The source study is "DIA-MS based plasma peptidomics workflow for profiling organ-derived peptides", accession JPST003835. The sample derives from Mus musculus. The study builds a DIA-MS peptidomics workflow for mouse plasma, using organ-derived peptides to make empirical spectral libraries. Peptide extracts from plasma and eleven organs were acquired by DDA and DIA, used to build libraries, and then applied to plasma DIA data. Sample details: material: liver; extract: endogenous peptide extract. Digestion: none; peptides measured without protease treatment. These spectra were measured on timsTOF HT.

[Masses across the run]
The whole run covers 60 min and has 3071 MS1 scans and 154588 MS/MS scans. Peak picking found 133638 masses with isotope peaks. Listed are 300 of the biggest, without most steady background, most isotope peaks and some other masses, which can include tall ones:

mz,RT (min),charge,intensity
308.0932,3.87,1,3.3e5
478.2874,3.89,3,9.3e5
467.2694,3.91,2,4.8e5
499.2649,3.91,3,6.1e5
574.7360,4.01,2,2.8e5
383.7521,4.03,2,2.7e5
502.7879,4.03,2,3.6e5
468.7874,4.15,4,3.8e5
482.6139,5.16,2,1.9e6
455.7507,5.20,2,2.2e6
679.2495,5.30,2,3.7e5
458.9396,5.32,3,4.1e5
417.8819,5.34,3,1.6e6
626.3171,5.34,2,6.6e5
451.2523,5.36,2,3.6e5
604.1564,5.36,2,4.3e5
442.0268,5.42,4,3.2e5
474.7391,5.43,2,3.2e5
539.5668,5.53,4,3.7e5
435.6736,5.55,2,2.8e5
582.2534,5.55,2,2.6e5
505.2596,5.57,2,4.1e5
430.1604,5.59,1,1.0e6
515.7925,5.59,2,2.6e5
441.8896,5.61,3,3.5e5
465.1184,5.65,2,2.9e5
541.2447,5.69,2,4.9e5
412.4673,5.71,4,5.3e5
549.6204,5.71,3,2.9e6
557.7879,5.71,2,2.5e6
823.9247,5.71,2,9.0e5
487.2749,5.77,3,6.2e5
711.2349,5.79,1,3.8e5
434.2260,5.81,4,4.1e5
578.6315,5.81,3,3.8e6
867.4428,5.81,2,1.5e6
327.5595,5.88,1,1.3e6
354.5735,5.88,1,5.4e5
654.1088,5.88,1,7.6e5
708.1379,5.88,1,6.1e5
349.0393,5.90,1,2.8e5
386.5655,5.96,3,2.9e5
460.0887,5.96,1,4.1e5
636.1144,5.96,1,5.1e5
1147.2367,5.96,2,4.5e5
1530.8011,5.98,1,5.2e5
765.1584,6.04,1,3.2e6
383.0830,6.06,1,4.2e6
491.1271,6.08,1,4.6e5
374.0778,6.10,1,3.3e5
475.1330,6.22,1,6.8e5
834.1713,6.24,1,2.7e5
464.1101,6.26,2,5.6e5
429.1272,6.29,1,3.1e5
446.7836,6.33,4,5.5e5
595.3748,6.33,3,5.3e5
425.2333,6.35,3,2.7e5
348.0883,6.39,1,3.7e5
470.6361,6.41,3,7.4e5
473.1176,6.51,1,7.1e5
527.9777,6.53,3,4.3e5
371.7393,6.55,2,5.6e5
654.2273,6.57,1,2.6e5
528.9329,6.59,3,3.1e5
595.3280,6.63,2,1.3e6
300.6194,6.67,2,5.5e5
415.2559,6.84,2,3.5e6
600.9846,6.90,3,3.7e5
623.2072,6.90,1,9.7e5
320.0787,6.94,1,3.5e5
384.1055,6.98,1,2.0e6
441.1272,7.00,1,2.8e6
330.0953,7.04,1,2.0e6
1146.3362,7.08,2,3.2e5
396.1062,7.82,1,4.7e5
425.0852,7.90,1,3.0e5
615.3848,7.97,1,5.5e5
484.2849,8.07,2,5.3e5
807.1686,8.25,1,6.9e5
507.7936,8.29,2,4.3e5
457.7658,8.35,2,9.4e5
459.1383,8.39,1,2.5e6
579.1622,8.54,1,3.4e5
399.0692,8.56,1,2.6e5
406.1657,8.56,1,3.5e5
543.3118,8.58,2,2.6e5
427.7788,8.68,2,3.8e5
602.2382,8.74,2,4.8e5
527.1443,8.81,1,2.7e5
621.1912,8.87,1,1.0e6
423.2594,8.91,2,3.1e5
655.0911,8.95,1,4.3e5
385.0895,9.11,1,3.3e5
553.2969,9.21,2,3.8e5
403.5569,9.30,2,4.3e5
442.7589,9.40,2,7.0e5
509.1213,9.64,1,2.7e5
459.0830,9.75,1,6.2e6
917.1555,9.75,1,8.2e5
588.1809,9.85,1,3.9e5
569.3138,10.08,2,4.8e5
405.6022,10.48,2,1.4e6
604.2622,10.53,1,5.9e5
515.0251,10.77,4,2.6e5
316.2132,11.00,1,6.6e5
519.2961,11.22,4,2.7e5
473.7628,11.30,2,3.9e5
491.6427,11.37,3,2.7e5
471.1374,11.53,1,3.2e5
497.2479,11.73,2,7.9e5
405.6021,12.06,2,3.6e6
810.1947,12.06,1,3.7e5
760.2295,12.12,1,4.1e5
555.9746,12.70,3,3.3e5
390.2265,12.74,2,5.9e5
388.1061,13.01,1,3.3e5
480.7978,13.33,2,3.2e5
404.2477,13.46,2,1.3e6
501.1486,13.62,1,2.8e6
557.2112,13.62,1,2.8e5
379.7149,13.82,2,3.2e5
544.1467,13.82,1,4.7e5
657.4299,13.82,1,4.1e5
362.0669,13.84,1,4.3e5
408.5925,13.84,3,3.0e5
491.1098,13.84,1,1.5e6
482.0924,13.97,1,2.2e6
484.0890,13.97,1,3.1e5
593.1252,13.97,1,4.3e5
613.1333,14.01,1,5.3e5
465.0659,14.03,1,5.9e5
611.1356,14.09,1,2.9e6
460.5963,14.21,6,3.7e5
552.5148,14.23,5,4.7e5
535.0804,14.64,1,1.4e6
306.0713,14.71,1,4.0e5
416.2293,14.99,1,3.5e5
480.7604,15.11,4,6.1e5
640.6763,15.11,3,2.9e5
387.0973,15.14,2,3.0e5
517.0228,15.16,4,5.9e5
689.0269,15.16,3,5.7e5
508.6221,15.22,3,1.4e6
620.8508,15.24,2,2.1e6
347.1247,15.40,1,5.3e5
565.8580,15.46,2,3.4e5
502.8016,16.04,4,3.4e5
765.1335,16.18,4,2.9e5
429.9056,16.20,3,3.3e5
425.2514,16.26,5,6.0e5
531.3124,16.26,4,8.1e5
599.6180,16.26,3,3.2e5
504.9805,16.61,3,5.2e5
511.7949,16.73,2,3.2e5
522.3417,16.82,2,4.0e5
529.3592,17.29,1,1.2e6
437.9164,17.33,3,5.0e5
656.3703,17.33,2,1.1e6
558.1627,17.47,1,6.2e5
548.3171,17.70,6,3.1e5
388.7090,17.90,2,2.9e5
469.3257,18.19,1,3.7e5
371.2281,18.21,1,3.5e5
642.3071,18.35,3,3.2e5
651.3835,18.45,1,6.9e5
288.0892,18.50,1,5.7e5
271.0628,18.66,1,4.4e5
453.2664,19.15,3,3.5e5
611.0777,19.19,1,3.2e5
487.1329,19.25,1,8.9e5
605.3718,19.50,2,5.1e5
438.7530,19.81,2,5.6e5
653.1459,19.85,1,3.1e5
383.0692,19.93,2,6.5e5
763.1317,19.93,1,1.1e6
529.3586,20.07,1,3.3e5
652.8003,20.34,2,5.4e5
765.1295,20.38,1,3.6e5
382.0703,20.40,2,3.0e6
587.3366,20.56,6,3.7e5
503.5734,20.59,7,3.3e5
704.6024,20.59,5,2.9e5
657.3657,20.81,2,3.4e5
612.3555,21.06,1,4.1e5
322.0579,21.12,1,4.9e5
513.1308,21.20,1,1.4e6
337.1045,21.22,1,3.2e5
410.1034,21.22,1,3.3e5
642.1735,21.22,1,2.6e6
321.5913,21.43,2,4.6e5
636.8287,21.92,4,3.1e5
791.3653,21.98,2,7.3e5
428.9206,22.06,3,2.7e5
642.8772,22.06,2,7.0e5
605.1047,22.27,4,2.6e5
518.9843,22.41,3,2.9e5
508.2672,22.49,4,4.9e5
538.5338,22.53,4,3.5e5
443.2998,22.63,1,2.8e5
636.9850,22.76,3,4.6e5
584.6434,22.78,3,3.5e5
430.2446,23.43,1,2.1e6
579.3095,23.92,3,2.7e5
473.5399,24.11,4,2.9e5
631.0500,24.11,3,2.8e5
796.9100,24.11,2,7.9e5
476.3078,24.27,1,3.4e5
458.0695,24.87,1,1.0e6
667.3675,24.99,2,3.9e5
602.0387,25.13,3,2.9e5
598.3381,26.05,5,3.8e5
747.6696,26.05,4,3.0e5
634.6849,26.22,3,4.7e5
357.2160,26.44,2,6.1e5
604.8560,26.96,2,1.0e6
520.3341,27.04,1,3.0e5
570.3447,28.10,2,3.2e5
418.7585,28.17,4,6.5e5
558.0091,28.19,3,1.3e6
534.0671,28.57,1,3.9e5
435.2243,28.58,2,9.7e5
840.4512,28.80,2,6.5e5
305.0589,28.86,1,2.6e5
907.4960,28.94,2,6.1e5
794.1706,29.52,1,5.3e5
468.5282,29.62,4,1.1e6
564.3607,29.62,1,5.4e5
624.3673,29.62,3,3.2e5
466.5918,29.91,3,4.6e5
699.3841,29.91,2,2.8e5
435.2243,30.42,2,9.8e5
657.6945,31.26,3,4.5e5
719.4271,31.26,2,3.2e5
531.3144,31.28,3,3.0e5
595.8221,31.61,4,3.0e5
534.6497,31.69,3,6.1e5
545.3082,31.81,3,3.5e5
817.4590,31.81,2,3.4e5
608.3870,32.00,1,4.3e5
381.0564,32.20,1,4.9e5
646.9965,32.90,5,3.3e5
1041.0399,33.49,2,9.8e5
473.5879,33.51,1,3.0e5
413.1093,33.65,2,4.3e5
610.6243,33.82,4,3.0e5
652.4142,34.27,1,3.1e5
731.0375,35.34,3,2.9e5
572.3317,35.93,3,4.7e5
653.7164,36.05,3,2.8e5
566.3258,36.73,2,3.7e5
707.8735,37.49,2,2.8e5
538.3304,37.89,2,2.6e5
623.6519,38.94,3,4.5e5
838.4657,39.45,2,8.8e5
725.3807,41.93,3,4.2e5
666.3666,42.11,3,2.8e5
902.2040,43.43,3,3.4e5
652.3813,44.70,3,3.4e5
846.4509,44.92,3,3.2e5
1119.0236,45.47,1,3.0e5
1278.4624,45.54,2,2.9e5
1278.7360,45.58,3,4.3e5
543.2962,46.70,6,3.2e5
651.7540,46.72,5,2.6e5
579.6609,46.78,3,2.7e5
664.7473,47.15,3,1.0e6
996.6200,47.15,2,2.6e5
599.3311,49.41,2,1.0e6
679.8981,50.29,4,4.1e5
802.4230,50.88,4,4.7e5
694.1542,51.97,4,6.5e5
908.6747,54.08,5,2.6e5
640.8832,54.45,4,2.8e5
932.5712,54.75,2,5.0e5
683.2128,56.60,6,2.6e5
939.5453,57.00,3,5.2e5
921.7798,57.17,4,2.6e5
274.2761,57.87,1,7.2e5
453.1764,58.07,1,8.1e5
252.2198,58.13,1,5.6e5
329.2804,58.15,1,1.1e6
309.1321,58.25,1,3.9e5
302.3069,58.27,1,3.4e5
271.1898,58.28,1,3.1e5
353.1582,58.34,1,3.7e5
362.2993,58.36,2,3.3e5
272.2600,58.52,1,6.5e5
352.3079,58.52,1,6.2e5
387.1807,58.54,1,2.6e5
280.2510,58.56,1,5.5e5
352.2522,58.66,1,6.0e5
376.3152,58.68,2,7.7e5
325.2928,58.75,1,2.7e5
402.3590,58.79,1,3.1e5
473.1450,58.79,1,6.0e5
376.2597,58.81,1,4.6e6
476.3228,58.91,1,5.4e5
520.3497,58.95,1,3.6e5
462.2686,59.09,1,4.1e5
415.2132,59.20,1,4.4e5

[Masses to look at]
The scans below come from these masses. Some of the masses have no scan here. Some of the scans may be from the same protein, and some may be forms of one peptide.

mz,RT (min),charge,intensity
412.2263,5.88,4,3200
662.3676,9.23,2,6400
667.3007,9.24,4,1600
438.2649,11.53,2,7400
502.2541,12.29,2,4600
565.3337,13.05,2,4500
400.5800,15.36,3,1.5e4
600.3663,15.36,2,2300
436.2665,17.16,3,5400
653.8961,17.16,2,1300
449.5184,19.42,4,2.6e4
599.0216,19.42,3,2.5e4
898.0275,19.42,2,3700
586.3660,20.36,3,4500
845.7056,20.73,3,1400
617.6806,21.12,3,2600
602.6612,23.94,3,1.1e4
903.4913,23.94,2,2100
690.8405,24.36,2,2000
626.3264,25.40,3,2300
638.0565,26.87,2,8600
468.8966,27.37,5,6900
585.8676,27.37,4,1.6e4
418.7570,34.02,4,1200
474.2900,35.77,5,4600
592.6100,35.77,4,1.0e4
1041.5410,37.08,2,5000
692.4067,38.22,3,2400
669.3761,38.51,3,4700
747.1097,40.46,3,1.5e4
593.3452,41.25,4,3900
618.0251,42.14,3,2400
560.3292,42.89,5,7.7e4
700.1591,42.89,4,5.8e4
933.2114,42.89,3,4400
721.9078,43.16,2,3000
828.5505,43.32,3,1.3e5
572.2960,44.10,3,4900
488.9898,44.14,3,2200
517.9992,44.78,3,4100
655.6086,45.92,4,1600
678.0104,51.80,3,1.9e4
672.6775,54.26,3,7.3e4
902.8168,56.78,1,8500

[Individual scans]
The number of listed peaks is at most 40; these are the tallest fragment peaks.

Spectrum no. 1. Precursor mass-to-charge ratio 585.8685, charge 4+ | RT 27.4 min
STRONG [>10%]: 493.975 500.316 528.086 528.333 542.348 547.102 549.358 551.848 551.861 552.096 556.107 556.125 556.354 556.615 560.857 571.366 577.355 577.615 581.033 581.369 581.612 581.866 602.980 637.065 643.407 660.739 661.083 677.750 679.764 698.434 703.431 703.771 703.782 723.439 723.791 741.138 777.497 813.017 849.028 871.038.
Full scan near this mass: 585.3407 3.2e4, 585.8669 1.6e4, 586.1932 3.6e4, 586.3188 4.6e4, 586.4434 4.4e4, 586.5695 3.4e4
Identified fragments: [(542.35, "b14 3+"), (581.37, "precursor-H2O 4+"), (581.61, "precursor-NH3 4+"), (581.87, "precursor-NH3 4+ isotope"), (643.41, "y11 2+"), (660.74, "b17 3+"), (703.43, "b18 3+"), (703.77, "b18 3+ isotope"), (741.14, "b19 3+"), (813.02, "b14 2+")]
Candidate peptides:
- ATLKDITRRLKSIKNIQKIT (90%)

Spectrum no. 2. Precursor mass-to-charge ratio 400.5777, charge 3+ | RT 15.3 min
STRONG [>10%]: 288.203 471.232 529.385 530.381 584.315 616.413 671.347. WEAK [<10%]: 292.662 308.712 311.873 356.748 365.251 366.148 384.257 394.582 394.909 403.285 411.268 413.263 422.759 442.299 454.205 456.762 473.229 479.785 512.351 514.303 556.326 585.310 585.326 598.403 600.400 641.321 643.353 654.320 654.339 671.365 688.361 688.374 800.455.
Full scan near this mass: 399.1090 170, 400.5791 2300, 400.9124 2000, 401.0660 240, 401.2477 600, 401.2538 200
Identified fragments: [(288.20, "y2"), (292.66, "b5 2+"), (308.71, "y5 2+"), (365.25, "y6 2+"), (384.26, "y3-NH3"), (394.58, "precursor-H2O 3+"), (394.91, "precursor-NH3 3+"), (422.76, "y7 2+"), (442.30, "int(LSKI)"), (454.21, "b4-NH3"), (456.76, "b8 2+"), (471.23, "b4"), (512.35, "y4-NH3"), (529.39, "y4"), (556.33, "y9-NH3 2+"), (584.32, "b5"), (598.40, "y5-H2O"), (616.41, "y5"), (643.35, "a6"), (654.32, "b6-NH3"), (671.35, "b6")]
Candidate peptides:
- ARQDLSKILR (99%)

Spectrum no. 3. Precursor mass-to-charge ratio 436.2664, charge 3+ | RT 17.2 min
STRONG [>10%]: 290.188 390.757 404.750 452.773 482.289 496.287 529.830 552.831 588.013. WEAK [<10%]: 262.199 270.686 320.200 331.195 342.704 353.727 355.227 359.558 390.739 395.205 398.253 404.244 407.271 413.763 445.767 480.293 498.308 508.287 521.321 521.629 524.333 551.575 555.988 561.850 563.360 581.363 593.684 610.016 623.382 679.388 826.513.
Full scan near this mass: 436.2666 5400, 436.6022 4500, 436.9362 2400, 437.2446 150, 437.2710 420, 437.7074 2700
Identified fragments: [(290.19, "b6-H2O 2+"), (342.70, "b7 2+"), (395.21, "int(SVAH)"), (480.29, "b5-H2O"), (496.29, "b10 2+"), (498.31, "b5"), (552.83, "b11 2+"), (561.85, "y11 2+"), (623.38, "y6")]
Candidate peptides:
- SPKGKVSVAHLLA (90%)

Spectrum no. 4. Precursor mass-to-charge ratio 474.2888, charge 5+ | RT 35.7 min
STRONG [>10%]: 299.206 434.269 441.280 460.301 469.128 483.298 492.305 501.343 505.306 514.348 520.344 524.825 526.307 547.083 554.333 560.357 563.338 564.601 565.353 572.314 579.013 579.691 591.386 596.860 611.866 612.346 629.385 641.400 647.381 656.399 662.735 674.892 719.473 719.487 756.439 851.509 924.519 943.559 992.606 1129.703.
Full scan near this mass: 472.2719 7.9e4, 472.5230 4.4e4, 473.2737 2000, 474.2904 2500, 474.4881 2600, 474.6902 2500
Identified fragments: [(483.30, "b5"), (520.34, "y4"), (554.33, "b6"), (565.35, "y10 2+"), (591.39, "y5"), (719.49, "y6"), (992.61, "y18 2+"), (1129.70, "y10")]
Candidate peptides:
- [+42.0106]-AAAKVALTKRADPAELKAIFLK (90%)

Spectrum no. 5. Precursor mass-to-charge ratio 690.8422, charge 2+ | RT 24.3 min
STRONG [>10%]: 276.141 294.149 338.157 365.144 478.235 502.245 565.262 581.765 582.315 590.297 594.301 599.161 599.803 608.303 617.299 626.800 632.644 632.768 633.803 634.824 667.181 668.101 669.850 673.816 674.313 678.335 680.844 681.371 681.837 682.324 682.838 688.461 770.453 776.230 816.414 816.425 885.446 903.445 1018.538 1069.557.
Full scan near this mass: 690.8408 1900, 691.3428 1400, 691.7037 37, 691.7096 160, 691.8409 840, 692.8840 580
Identified fragments: [(294.15, "y2"), (365.14, "b3"), (478.24, "b4"), (502.25, "y4"), (565.26, "b5"), (590.30, "y9 2+"), (608.30, "b10 2+"), (681.84, "precursor-H2O 2+"), (682.32, "precursor-NH3 2+"), (816.41, "y6"), (885.45, "y7-H2O"), (903.45, "y7")]
Candidate peptides:
- NSYLSWKAHQF (99%)

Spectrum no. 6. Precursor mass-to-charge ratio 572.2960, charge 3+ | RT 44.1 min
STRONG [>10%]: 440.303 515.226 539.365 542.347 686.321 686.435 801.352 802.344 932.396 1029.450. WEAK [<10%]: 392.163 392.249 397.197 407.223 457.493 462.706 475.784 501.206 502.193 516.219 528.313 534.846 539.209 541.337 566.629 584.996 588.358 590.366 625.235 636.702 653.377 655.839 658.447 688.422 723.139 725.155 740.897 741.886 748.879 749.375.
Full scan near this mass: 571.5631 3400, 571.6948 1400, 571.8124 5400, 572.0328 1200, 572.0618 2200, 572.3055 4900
Identified fragments: [(392.25, "b7 2+"), (440.30, "b4"), (515.23, "y9 2+"), (539.37, "b5"), (566.63, "precursor-NH3 3+"), (655.84, "b12 2+"), (686.32, "y6"), (686.44, "b6"), (748.88, "b13 2+"), (749.38, "b13 2+ isotope"), (801.35, "y7"), (932.40, "y8"), (1029.45, "y9")]
Candidate peptides:
- GRLLVFPMDGSHWLS (99%)

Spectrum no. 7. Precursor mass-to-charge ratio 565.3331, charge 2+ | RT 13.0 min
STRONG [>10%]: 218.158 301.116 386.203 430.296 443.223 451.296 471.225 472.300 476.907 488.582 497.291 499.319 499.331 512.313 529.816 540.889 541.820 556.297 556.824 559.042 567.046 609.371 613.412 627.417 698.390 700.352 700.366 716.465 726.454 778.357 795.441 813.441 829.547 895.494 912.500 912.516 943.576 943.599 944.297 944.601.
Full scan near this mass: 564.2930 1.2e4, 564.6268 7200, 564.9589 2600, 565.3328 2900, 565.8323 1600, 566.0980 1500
Identified fragments: [(301.12, "b3"), (430.30, "y4"), (443.22, "a5"), (471.23, "b5"), (472.30, "y9 2+"), (556.82, "precursor-NH3 2+"), (700.37, "b7"), (716.47, "y7"), (795.44, "b8-H2O"), (813.44, "b8"), (829.55, "y8"), (895.49, "b9-NH3"), (912.52, "b9"), (943.60, "y9")]
Candidate peptides:
- GENLGKTIVKA (99%)

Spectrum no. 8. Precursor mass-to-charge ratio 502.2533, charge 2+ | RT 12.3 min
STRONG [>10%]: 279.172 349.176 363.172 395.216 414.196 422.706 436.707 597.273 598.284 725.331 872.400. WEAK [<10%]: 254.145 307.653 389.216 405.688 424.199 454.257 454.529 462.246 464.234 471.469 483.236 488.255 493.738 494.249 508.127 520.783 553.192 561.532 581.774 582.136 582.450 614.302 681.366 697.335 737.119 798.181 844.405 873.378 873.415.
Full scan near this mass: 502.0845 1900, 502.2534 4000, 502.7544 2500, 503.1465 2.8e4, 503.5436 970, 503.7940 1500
Identified fragments: [(279.17, "y2"), (363.17, "b6 2+"), (389.22, "y3-H2O"), (395.22, "b3"), (424.20, "y7 2+"), (436.71, "b7 2+"), (464.23, "b4-H2O"), (493.74, "precursor-NH3 2+"), (597.27, "b5"), (697.34, "a6"), (725.33, "b6"), (844.41, "a7"), (872.40, "b7")]
Candidate peptides:
- RTHSDQFL (95%)

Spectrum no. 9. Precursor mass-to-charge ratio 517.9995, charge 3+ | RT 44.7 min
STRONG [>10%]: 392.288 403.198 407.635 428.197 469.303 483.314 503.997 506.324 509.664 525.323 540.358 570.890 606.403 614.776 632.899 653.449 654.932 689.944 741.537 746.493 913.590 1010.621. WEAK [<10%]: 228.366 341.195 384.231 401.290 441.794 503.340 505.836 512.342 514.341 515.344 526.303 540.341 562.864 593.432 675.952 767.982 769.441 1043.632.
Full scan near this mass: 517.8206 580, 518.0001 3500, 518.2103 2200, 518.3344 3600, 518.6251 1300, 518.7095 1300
Identified fragments: [(341.20, "b3"), (392.29, "y6 2+"), (401.29, "y3"), (505.84, "y8-NH3 2+"), (514.34, "y8 2+"), (525.32, "b5"), (526.30, "int(PALPF)"), (540.36, "y4-NH3"), (570.89, "y9 2+"), (606.40, "y10 2+"), (632.90, "b11 2+"), (653.45, "y5-NH3"), (654.93, "y11 2+"), (769.44, "b7"), (913.59, "y7-NH3")]
Candidate peptides:
- SRPALPFILRLLR (99%)

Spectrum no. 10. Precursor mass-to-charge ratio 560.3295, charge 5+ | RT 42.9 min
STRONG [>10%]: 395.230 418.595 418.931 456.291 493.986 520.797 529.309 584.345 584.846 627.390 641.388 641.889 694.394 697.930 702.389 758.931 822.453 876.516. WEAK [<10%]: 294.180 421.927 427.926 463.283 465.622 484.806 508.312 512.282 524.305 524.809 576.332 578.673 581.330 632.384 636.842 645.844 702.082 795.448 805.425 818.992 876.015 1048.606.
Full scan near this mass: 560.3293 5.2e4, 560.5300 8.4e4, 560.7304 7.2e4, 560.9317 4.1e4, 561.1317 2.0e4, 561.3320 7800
Identified fragments: [(294.18, "y2"), (395.23, "y3"), (427.93, "b11 3+"), (463.28, "b8 2+"), (465.62, "b12 3+"), (508.31, "y4"), (512.28, "b9-NH3 2+"), (520.80, "b9 2+"), (524.31, "y8 2+"), (524.81, "y8 2+ isotope"), (576.33, "b10-NH3 2+"), (581.33, "y9 2+"), (584.35, "b15 3+"), (584.85, "b10 2+"), (632.38, "b11-H2O 2+"), (636.84, "y10-H2O 2+"), (641.39, "b11 2+"), (641.89, "b11 2+ isotope"), (645.84, "y10 2+"), (694.39, "y5"), (697.93, "b12 2+"), (702.08, "b18 3+"), (702.39, "y11 2+"), (758.93, "y12 2+"), (795.45, "b7-NH3"), (805.43, "y6-NH3"), (818.99, "b14 2+"), (822.45, "y6"), (876.02, "b15 2+"), (876.52, "b15 2+ isotope")]
Candidate peptides:
- RGLTERVLDKILIENPKQWLTFK (99%)

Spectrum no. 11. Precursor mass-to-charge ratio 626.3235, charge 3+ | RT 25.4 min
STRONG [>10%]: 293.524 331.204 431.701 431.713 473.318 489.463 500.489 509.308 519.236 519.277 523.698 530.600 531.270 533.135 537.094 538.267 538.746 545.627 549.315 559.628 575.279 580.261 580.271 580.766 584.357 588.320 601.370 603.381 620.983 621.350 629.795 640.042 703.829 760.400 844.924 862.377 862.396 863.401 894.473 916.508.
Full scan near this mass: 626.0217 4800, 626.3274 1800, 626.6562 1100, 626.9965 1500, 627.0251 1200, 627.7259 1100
Identified fragments: [(431.70, "b9 2+"), (519.24, "b6-H2O"), (538.75, "b11 2+"), (580.26, "b12-H2O 2+"), (601.37, "y6"), (629.80, "b13-H2O 2+"), (844.92, "b17 2+"), (862.40, "b9"), (894.47, "y18-H2O 2+"), (916.51, "y9")]
Candidate peptides:
- AGHPSSPPMVDTVQGKVLG (90%)

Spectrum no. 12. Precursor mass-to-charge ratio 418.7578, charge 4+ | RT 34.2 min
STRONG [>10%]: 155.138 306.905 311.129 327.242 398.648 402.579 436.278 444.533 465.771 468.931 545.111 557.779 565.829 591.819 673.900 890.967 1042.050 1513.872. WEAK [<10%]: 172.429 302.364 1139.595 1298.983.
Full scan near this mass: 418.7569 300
Identified fragments: none made
Candidate peptides: unidentified

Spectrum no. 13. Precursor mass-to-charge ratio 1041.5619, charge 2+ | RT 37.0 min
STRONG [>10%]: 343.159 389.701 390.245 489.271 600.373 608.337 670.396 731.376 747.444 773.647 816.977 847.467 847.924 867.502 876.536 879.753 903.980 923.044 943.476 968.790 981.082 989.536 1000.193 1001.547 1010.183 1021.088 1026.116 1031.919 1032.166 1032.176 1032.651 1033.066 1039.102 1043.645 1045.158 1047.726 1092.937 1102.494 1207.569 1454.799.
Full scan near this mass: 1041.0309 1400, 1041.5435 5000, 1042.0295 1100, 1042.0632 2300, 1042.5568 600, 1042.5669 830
Identified fragments: [(390.25, "b3"), (600.37, "b5"), (747.44, "b6"), (816.98, "b15 2+"), (867.50, "b16 2+"), (1033.07, "precursor-NH3 2+"), (1207.57, "y13")]
Candidate peptides:
- LYLPLFKPSASTSKVTAGDS (90%)

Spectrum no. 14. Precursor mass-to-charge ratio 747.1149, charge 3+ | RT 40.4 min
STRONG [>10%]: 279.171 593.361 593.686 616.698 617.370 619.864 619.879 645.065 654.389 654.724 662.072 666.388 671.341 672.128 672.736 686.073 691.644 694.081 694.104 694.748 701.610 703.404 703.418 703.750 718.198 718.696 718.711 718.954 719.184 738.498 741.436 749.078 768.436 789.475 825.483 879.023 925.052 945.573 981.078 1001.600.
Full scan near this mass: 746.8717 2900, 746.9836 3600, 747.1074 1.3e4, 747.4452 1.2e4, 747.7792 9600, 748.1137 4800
Identified fragments: [(279.17, "y2"), (619.86, "b12 2+"), (662.07, "y18 3+"), (741.44, "precursor-NH3 3+"), (768.44, "b15 2+"), (879.02, "y16 2+"), (981.08, "b19 2+"), (1001.60, "y9")]
Candidate peptides:
- [+42.0106]-AAAKVALTKRADPAELKAIFL (60%)

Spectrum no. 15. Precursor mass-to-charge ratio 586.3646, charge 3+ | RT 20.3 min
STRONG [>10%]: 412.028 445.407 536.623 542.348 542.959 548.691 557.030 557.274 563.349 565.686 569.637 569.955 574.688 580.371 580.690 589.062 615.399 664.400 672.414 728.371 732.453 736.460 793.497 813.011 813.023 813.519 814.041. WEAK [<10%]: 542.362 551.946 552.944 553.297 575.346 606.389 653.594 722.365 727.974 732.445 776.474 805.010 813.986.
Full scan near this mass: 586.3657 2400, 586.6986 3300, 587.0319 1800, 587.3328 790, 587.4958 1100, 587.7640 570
Identified fragments: [(580.37, "precursor-H2O 3+"), (580.69, "precursor-NH3 3+"), (606.39, "y10-NH3 2+"), (672.41, "y11 2+"), (736.46, "y12 2+"), (813.01, "b14 2+")]
Candidate peptides:
- ATLKDITRRLKSIKN (60%)

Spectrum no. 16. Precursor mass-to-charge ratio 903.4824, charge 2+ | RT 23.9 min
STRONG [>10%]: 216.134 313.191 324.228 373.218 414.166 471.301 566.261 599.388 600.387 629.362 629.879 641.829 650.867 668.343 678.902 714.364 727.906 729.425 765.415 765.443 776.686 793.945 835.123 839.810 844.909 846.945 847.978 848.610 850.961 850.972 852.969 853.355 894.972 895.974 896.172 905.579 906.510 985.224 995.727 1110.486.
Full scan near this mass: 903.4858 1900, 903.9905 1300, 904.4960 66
Identified fragments: [(324.23, "b3"), (471.30, "b4"), (599.39, "b5"), (629.36, "b12 2+"), (668.34, "y14 2+"), (678.90, "b13 2+"), (729.43, "b14 2+"), (846.95, "y17 2+"), (850.96, "b17 2+"), (894.97, "precursor-NH3 2+")]
Candidate peptides:
- LPLFKPSASTSKVTAGDS (90%)

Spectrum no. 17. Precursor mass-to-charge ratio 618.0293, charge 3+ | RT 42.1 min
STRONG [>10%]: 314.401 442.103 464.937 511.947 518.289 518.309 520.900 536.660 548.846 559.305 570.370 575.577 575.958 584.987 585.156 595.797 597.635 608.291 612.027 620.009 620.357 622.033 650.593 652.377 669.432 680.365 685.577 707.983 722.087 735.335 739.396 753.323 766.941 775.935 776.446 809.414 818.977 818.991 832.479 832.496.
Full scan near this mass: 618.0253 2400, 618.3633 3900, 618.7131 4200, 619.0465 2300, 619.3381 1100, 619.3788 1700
Identified fragments: [(548.85, "b9 2+"), (612.03, "precursor-H2O 3+"), (669.43, "b6"), (766.94, "b13-H2O 2+"), (775.94, "b13 2+"), (832.48, "b14 2+")]
Candidate peptides:
- KNTILVKWLPQNDLLG (90%)

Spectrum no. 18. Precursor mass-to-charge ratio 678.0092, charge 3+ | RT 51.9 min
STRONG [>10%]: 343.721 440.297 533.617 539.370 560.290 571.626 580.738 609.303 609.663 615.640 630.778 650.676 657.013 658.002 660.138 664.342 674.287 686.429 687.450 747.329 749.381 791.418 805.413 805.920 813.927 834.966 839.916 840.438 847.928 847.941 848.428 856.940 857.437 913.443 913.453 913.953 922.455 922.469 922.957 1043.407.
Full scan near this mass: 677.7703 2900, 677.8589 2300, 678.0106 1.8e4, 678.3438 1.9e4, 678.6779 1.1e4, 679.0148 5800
Identified fragments: [(343.72, "b6 2+"), (440.30, "b4"), (539.37, "b5"), (686.43, "b6"), (747.33, "y13 2+"), (847.93, "b15-H2O 2+"), (848.43, "b15-NH3 2+"), (856.94, "b15 2+"), (857.44, "b15 2+ isotope"), (913.44, "b16-H2O 2+"), (913.95, "b16-NH3 2+"), (922.46, "b16 2+"), (922.96, "b16 2+ isotope")]
Candidate peptides:
- GRLLVFPM[+15.9949]DGSHWLSMLG (45%)
- GRLLVFPMDGSHWLSM[+15.9949]LG (40%)
These differ only in where the modification sits.

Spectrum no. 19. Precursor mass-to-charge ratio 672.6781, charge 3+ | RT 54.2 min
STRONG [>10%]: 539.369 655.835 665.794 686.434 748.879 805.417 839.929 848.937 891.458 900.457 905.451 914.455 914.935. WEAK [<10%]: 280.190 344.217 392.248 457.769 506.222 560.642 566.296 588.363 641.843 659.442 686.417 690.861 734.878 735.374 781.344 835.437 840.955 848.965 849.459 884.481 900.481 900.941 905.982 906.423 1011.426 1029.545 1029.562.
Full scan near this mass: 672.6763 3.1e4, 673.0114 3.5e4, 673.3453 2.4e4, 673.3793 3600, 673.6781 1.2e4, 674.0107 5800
Compared with scan 6, the neutral mass is about 301.15 Da heavier. Recurring here: scan 6's b5, b6, b7 2+, b12 2+ and b13 2+. Moved by the same mass, divided by the ion's charge: scan 6's y9 2+ to 665.79 (y12 2+ here).
Identified fragments: [(392.25, "b7 2+"), (457.77, "b8 2+"), (539.37, "b5"), (655.84, "b12 2+"), (665.79, "y12 2+"), (686.43, "b6"), (748.88, "b13 2+"), (805.42, "b14 2+"), (839.93, "b15-H2O 2+"), (848.94, "b15 2+"), (905.45, "b16-H2O 2+"), (914.46, "b16 2+"), (1029.56, "b9")]
Candidate peptides:
- GRLLVFPMDGSHWLSMLG (99%)

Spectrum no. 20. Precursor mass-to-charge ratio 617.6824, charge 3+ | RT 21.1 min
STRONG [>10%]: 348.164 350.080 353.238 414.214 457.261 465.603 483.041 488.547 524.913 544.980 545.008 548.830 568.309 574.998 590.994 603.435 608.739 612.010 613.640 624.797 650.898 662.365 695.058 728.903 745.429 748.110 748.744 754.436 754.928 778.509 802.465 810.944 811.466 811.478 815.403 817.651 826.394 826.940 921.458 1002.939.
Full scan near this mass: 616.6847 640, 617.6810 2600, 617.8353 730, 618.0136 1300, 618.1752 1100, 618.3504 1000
Identified fragments: [(457.26, "b4"), (612.01, "precursor-NH3 3+"), (662.37, "y11 2+"), (745.43, "b13 2+"), (754.44, "y13 2+"), (802.47, "y14-NH3 2+"), (826.39, "y7"), (921.46, "y8-H2O")]
Candidate peptides:
- TELLAKKQLPTEHTEL (90%)

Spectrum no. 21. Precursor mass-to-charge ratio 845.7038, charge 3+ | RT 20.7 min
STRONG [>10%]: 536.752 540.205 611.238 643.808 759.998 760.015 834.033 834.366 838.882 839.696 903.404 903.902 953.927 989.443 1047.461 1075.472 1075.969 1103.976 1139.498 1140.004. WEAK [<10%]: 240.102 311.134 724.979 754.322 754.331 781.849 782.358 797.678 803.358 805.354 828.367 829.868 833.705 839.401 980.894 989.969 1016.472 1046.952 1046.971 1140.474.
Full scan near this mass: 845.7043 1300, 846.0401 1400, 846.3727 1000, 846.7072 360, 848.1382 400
Identified fragments: [(240.10, "b2-H2O"), (311.13, "b3-H2O"), (536.75, "y10 2+"), (540.21, "b6-H2O"), (611.24, "b7-H2O"), (643.81, "y12 2+"), (760.00, "y22 3+"), (781.85, "y14 2+"), (782.36, "y14 2+ isotope"), (829.87, "y15-H2O 2+"), (838.88, "y15 2+"), (839.70, "precursor-H2O 3+"), (903.40, "y16 2+"), (903.90, "y16 2+ isotope"), (953.93, "y17 2+"), (980.89, "b19 2+"), (989.44, "y18 2+"), (1046.95, "y19 2+"), (1075.47, "y20 2+"), (1075.97, "y20 2+ isotope"), (1103.98, "y21 2+"), (1139.50, "y22 2+"), (1140.00, "y22 2+ isotope")]
Candidate peptides:
- EQAGGDATENFEDVGHSTDARELS (99%)

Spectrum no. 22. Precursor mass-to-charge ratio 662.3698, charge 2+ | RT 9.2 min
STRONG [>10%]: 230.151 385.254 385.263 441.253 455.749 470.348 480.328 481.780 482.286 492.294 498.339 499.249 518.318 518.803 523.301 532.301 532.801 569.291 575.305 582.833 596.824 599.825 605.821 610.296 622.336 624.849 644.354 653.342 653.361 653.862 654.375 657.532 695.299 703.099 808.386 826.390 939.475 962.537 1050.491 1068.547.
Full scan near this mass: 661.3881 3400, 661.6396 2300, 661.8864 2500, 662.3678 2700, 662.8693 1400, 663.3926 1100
Identified fragments: [(385.25, "b3"), (480.33, "b4-H2O"), (481.78, "b8 2+"), (482.29, "b8 2+ isotope"), (498.34, "b4"), (499.25, "y4"), (532.30, "b9 2+"), (596.82, "b10 2+"), (653.36, "precursor-H2O 2+"), (653.86, "precursor-H2O 2+ isotope"), (695.30, "int(PTEHTE)"), (808.39, "y7-H2O"), (826.39, "y7"), (939.48, "y8"), (962.54, "b8")]
Candidate peptides:
- KKQLPTEHTEL (99%)

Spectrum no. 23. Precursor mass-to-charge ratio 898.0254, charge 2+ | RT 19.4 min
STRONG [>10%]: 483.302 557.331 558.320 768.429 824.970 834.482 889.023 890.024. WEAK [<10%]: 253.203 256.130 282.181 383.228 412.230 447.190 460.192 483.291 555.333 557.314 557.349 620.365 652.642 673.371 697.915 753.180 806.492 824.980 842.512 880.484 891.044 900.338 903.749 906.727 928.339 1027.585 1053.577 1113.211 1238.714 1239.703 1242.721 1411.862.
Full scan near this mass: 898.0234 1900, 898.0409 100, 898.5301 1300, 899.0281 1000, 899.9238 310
Identified fragments: [(256.13, "b3"), (483.29, "b5"), (557.33, "y5"), (768.43, "b15 2+"), (824.97, "b16 2+"), (889.02, "precursor-H2O 2+"), (1027.59, "y9"), (1238.71, "b12")]
Candidate peptides:
- [+42.0106]-AAAKVALTKRADPAELK (90%)

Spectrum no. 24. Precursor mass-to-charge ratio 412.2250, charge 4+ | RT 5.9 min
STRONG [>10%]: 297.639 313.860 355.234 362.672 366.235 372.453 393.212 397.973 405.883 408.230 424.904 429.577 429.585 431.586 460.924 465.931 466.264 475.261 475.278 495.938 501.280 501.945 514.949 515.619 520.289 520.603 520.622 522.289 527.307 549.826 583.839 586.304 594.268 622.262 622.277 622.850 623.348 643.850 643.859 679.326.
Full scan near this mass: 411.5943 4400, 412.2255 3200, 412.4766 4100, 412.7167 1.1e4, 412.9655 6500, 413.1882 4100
Identified fragments: [(408.23, "b8 2+"), (429.58, "b12 3+"), (501.28, "b10 2+"), (520.29, "y15 3+"), (622.85, "y12 2+"), (623.35, "y12 2+ isotope"), (643.85, "b12 2+")]
Candidate peptides:
- SGRTRSAVSVREGQGV (90%)

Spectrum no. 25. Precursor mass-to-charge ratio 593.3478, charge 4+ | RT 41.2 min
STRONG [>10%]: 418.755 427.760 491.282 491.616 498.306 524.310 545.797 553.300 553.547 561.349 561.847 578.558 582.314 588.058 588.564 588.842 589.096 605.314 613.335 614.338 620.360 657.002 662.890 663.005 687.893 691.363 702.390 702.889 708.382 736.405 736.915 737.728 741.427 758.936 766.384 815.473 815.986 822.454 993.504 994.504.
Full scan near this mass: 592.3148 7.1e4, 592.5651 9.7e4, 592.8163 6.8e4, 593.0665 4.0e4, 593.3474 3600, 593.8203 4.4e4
Against scan 10, the neutral mass is about 427.25 Da lighter. Recurring here: scan 10's y6, y8 2+, y11 2+ and y12 2+. Shifted by that mass, divided by the ion's charge: that scan's b11 2+ to 427.76 (b7 2+ here).
Identified fragments: [(418.76, "b7-H2O 2+"), (427.76, "b7 2+"), (491.28, "y4-NH3"), (498.31, "b4"), (524.31, "y8 2+"), (588.84, "precursor-H2O 4+"), (589.10, "precursor-NH3 4+"), (613.34, "b5"), (702.39, "y11 2+"), (702.89, "y11 2+ isotope"), (741.43, "b6"), (758.94, "y12 2+"), (815.47, "y13 2+"), (822.45, "y6")]
Candidate peptides:
- ERVLDKILIENPKQWLTFK (90%)

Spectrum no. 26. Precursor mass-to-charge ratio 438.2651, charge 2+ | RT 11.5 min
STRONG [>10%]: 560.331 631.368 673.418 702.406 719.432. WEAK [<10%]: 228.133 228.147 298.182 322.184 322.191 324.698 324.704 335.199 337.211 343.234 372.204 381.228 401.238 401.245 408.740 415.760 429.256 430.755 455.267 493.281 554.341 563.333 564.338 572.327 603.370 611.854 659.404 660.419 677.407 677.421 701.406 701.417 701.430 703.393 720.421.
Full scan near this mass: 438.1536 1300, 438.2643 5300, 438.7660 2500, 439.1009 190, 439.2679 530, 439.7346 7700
Identified fragments: [(228.13, "b3"), (228.15, "int(AR)"), (322.18, "y2"), (324.70, "y5 2+"), (401.24, "y7-NH3 2+"), (429.26, "precursor-H2O 2+"), (455.27, "b5"), (554.34, "b6"), (560.33, "y4-NH3"), (631.37, "y5-NH3"), (701.41, "b7"), (702.41, "y6-NH3"), (719.43, "y6")]
Candidate peptides:
- GVAARVFR (98%)

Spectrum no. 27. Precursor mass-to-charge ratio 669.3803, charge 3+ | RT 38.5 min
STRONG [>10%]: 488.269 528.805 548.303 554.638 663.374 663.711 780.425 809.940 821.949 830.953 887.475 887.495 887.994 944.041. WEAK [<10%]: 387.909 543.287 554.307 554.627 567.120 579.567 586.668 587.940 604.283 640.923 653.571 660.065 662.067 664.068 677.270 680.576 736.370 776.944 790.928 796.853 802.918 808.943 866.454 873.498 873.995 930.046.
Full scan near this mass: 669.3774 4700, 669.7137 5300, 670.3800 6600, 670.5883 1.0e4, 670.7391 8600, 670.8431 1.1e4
Identified fragments: [(663.37, "precursor-H2O 3+"), (663.71, "precursor-NH3 3+"), (780.43, "b15 2+"), (821.95, "b16-H2O 2+"), (830.95, "b16 2+"), (887.50, "b17 2+"), (887.99, "b17 2+ isotope"), (944.04, "b18 2+")]
Candidate peptides:
- GVAARVFRSSPQFGVTLLT (60%)

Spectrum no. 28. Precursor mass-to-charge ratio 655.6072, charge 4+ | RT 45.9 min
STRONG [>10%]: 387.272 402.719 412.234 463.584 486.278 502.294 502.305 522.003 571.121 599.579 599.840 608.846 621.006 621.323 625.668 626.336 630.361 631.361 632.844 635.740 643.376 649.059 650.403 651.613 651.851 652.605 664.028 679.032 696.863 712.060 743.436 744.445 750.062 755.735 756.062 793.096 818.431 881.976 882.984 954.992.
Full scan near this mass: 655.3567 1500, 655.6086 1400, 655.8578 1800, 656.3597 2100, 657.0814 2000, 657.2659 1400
Identified fragments: [(387.27, "y3"), (486.28, "b4"), (502.29, "y4"), (626.34, "b16 3+"), (630.36, "y5"), (664.03, "b17 3+"), (679.03, "y17 3+"), (712.06, "y18 3+"), (743.44, "y6"), (755.74, "y19 3+"), (881.98, "b15 2+")]
Candidate peptides:
- [+42.0106]-ALKMVKGSIDRMFDKNLQDLVR (90%)

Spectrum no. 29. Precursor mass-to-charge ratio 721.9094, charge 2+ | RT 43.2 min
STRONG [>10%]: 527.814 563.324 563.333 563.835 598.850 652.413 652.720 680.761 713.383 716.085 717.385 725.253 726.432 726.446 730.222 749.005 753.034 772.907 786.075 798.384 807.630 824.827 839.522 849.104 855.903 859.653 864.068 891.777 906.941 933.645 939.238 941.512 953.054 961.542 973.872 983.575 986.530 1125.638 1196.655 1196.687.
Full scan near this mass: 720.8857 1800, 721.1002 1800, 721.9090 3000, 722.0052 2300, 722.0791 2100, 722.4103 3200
Identified fragments: [(527.81, "b10 2+"), (563.33, "b11 2+"), (563.84, "b11 2+ isotope"), (598.85, "b12 2+"), (713.38, "precursor-NH3 2+"), (717.39, "y8"), (726.45, "b6"), (839.52, "b7"), (941.51, "y10-H2O"), (983.58, "b9"), (1125.64, "b11"), (1196.69, "b12")]
Candidate peptides:
- KELIEIISGAAALD (90%)

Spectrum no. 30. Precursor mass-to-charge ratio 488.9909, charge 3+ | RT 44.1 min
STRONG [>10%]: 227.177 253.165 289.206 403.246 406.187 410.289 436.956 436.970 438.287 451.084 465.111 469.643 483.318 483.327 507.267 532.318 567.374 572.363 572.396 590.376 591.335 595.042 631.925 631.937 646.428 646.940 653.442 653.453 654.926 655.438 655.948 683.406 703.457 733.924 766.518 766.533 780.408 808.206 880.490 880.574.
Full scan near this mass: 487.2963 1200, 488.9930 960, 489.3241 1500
Identified fragments: [(410.29, "a4"), (436.96, "y11 3+"), (438.29, "b4"), (483.32, "precursor-NH3 3+"), (646.43, "y11-NH3 2+"), (653.44, "y5-NH3"), (654.93, "y11 2+"), (766.53, "y6-NH3")]
Candidate peptides:
- RPALPFILRLLR (60%)

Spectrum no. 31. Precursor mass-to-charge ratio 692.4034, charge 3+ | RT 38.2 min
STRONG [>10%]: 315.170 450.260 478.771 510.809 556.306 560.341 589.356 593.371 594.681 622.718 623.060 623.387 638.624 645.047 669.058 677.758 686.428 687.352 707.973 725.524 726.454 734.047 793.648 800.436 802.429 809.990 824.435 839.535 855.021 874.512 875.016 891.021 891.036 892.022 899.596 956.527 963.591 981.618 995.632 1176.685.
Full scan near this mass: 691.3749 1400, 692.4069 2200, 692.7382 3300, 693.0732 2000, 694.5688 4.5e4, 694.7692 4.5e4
Identified fragments: [(315.17, "int(GKE)"), (450.26, "b9 2+"), (478.77, "b10 2+"), (510.81, "y9 2+"), (556.31, "b6"), (560.34, "y10 2+"), (593.37, "y5"), (645.05, "y18 3+"), (686.43, "y13-NH3 2+"), (687.35, "b7"), (800.44, "b8"), (809.99, "y15 2+"), (874.51, "y16 2+"), (875.02, "y16 2+ isotope"), (891.02, "b18 2+"), (956.53, "b10"), (963.59, "y8"), (1176.69, "y11")]
Candidate peptides:
- AAGKEVMIVGVGEKIKGILY (99%)

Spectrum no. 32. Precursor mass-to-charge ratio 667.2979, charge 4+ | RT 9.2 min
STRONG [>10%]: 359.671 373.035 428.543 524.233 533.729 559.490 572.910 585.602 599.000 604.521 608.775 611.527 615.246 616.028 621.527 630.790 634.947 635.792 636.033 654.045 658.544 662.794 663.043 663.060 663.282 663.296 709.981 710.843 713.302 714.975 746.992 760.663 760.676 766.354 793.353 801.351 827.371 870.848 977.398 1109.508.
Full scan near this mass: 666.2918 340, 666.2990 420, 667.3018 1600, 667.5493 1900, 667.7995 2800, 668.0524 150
Identified fragments: [(524.23, "b4-NH3"), (533.73, "b9-NH3 2+"), (662.79, "precursor-H2O 4+"), (663.04, "precursor-NH3 4+"), (663.30, "precursor-NH3 4+ isotope"), (766.35, "b20 3+"), (1109.51, "y10")]
Candidate peptides:
- QHFQHGGYQYSHSGFGQGRHYTS (60%)

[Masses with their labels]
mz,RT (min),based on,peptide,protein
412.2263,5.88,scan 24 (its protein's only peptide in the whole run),SGRTRSAVSVREGQGV,Cntn5 (rests on one peptide)
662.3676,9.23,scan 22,KKQLPTEHTEL,Ces1e
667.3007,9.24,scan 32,QHFQHGGYQYSHSGFGQGRHYTS (uncertain),"Fam98a, if the peptide is right"
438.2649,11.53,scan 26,GVAARVFR,Slc25a13
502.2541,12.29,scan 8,RTHSDQFL,Atp5f1c
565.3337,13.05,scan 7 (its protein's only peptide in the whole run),GENLGKTIVKA,Ptgr1 (rests on one peptide)
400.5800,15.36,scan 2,ARQDLSKILR,Fam98a
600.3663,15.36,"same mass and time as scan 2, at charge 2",ARQDLSKILR,Fam98a
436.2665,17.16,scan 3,SPKGKVSVAHLLA,Fam98a
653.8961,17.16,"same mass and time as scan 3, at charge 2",SPKGKVSVAHLLA,Fam98a
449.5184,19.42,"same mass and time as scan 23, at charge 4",[+42.0106]-AAAKVALTKRADPAELK,Slc25a13
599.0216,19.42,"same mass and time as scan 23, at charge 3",[+42.0106]-AAAKVALTKRADPAELK,Slc25a13
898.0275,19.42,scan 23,[+42.0106]-AAAKVALTKRADPAELK,Slc25a13
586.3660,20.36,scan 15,ATLKDITRRLKSIKN (uncertain),"Atp5f1c, if the peptide is right"
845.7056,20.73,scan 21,EQAGGDATENFEDVGHSTDARELS,Cyb5a
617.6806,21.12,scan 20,TELLAKKQLPTEHTEL,Ces1e
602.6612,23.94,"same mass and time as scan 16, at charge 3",LPLFKPSASTSKVTAGDS,Slc25a13
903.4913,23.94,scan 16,LPLFKPSASTSKVTAGDS,Slc25a13
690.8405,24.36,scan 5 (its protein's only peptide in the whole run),NSYLSWKAHQF,Mpv17 (rests on one peptide)
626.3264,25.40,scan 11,AGHPSSPPMVDTVQGKVLG,Ces1e
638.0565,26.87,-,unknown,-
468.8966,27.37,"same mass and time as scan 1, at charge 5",ATLKDITRRLKSIKNIQKIT,Atp5f1c
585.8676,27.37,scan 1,ATLKDITRRLKSIKNIQKIT,Atp5f1c
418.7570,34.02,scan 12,unknown,-
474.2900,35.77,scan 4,[+42.0106]-AAAKVALTKRADPAELKAIFLK,Slc25a13
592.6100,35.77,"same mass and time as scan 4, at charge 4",[+42.0106]-AAAKVALTKRADPAELKAIFLK,Slc25a13
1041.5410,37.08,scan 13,LYLPLFKPSASTSKVTAGDS,Slc25a13
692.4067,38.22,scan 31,AAGKEVMIVGVGEKIKGILY,Atp5f1c
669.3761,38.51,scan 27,GVAARVFRSSPQFGVTLLT (uncertain),"Slc25a13, if the peptide is right"
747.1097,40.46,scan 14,[+42.0106]-AAAKVALTKRADPAELKAIFL (uncertain),"Slc25a13, if the peptide is right"
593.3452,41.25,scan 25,ERVLDKILIENPKQWLTFK,Pter
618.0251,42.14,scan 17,KNTILVKWLPQNDLLG,Ugt1a1 (or a close relative)
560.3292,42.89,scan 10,RGLTERVLDKILIENPKQWLTFK,Pter
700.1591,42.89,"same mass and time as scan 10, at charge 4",RGLTERVLDKILIENPKQWLTFK,Pter
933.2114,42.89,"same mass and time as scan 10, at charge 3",RGLTERVLDKILIENPKQWLTFK,Pter
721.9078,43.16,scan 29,KELIEIISGAAALD,Atp5f1c
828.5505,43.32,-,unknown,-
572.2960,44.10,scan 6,GRLLVFPMDGSHWLS,Ugt1a1
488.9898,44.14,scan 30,RPALPFILRLLR (uncertain),"Ubr4, if the peptide is right"
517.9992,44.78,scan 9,SRPALPFILRLLR,Ubr4
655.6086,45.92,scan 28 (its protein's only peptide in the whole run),[+42.0106]-ALKMVKGSIDRMFDKNLQDLVR,Ap3d1 (rests on one peptide)
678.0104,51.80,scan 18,GRLLVFPM[+15.9949]DGSHWLSMLG (site uncertain),Ugt1a1
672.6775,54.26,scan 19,GRLLVFPMDGSHWLSMLG,Ugt1a1
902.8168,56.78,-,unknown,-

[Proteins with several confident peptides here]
- Scans 1, 8, 29 and 31: 4 peptides of ATP synthase F(1) complex subunit gamma, mitochondrial (Atp5f1c, Q91VR2). These scans cover residues 26-45, 123-150 and 285-298 of its 298 residues. Scan 15 may belong here too.
- Scans 2 and 3: 2 peptides of Protein FAM98A (Fam98a, Q3TJZ6). These scans cover residues 258-280 of its 515 residues. Scan 32 may belong here too.
- Scans 4, 13, 16, 23 and 26: 5 peptides of Electrogenic aspartate/glutamate antiporter SLC25A13, mitochondrial (Slc25a13, Q9QXX4). These scans cover residues 2-23, 582-589 and 657-676 of its 676 residues. Scans 14 and 27 may belong here too.
- Scans 6, 17, 18 and 19: 3 peptides of UDP-glucuronosyltransferase 1A1 (Ugt1a1, Q63886). These scans cover residues 30-47 and 349-364 of its 535 residues. 1 of the peptides could also come from a close relative.
- Scans 10 and 25: 2 peptides of N-acetyltaurine hydrolase (Pter, Q60866). These scans cover residues 327-349 of its 349 residues.
- Scans 11, 20 and 22: 3 peptides of Carboxylesterase 1E (Ces1e, Q64176). These scans cover residues 18-36 and 547-562 of its 562 residues.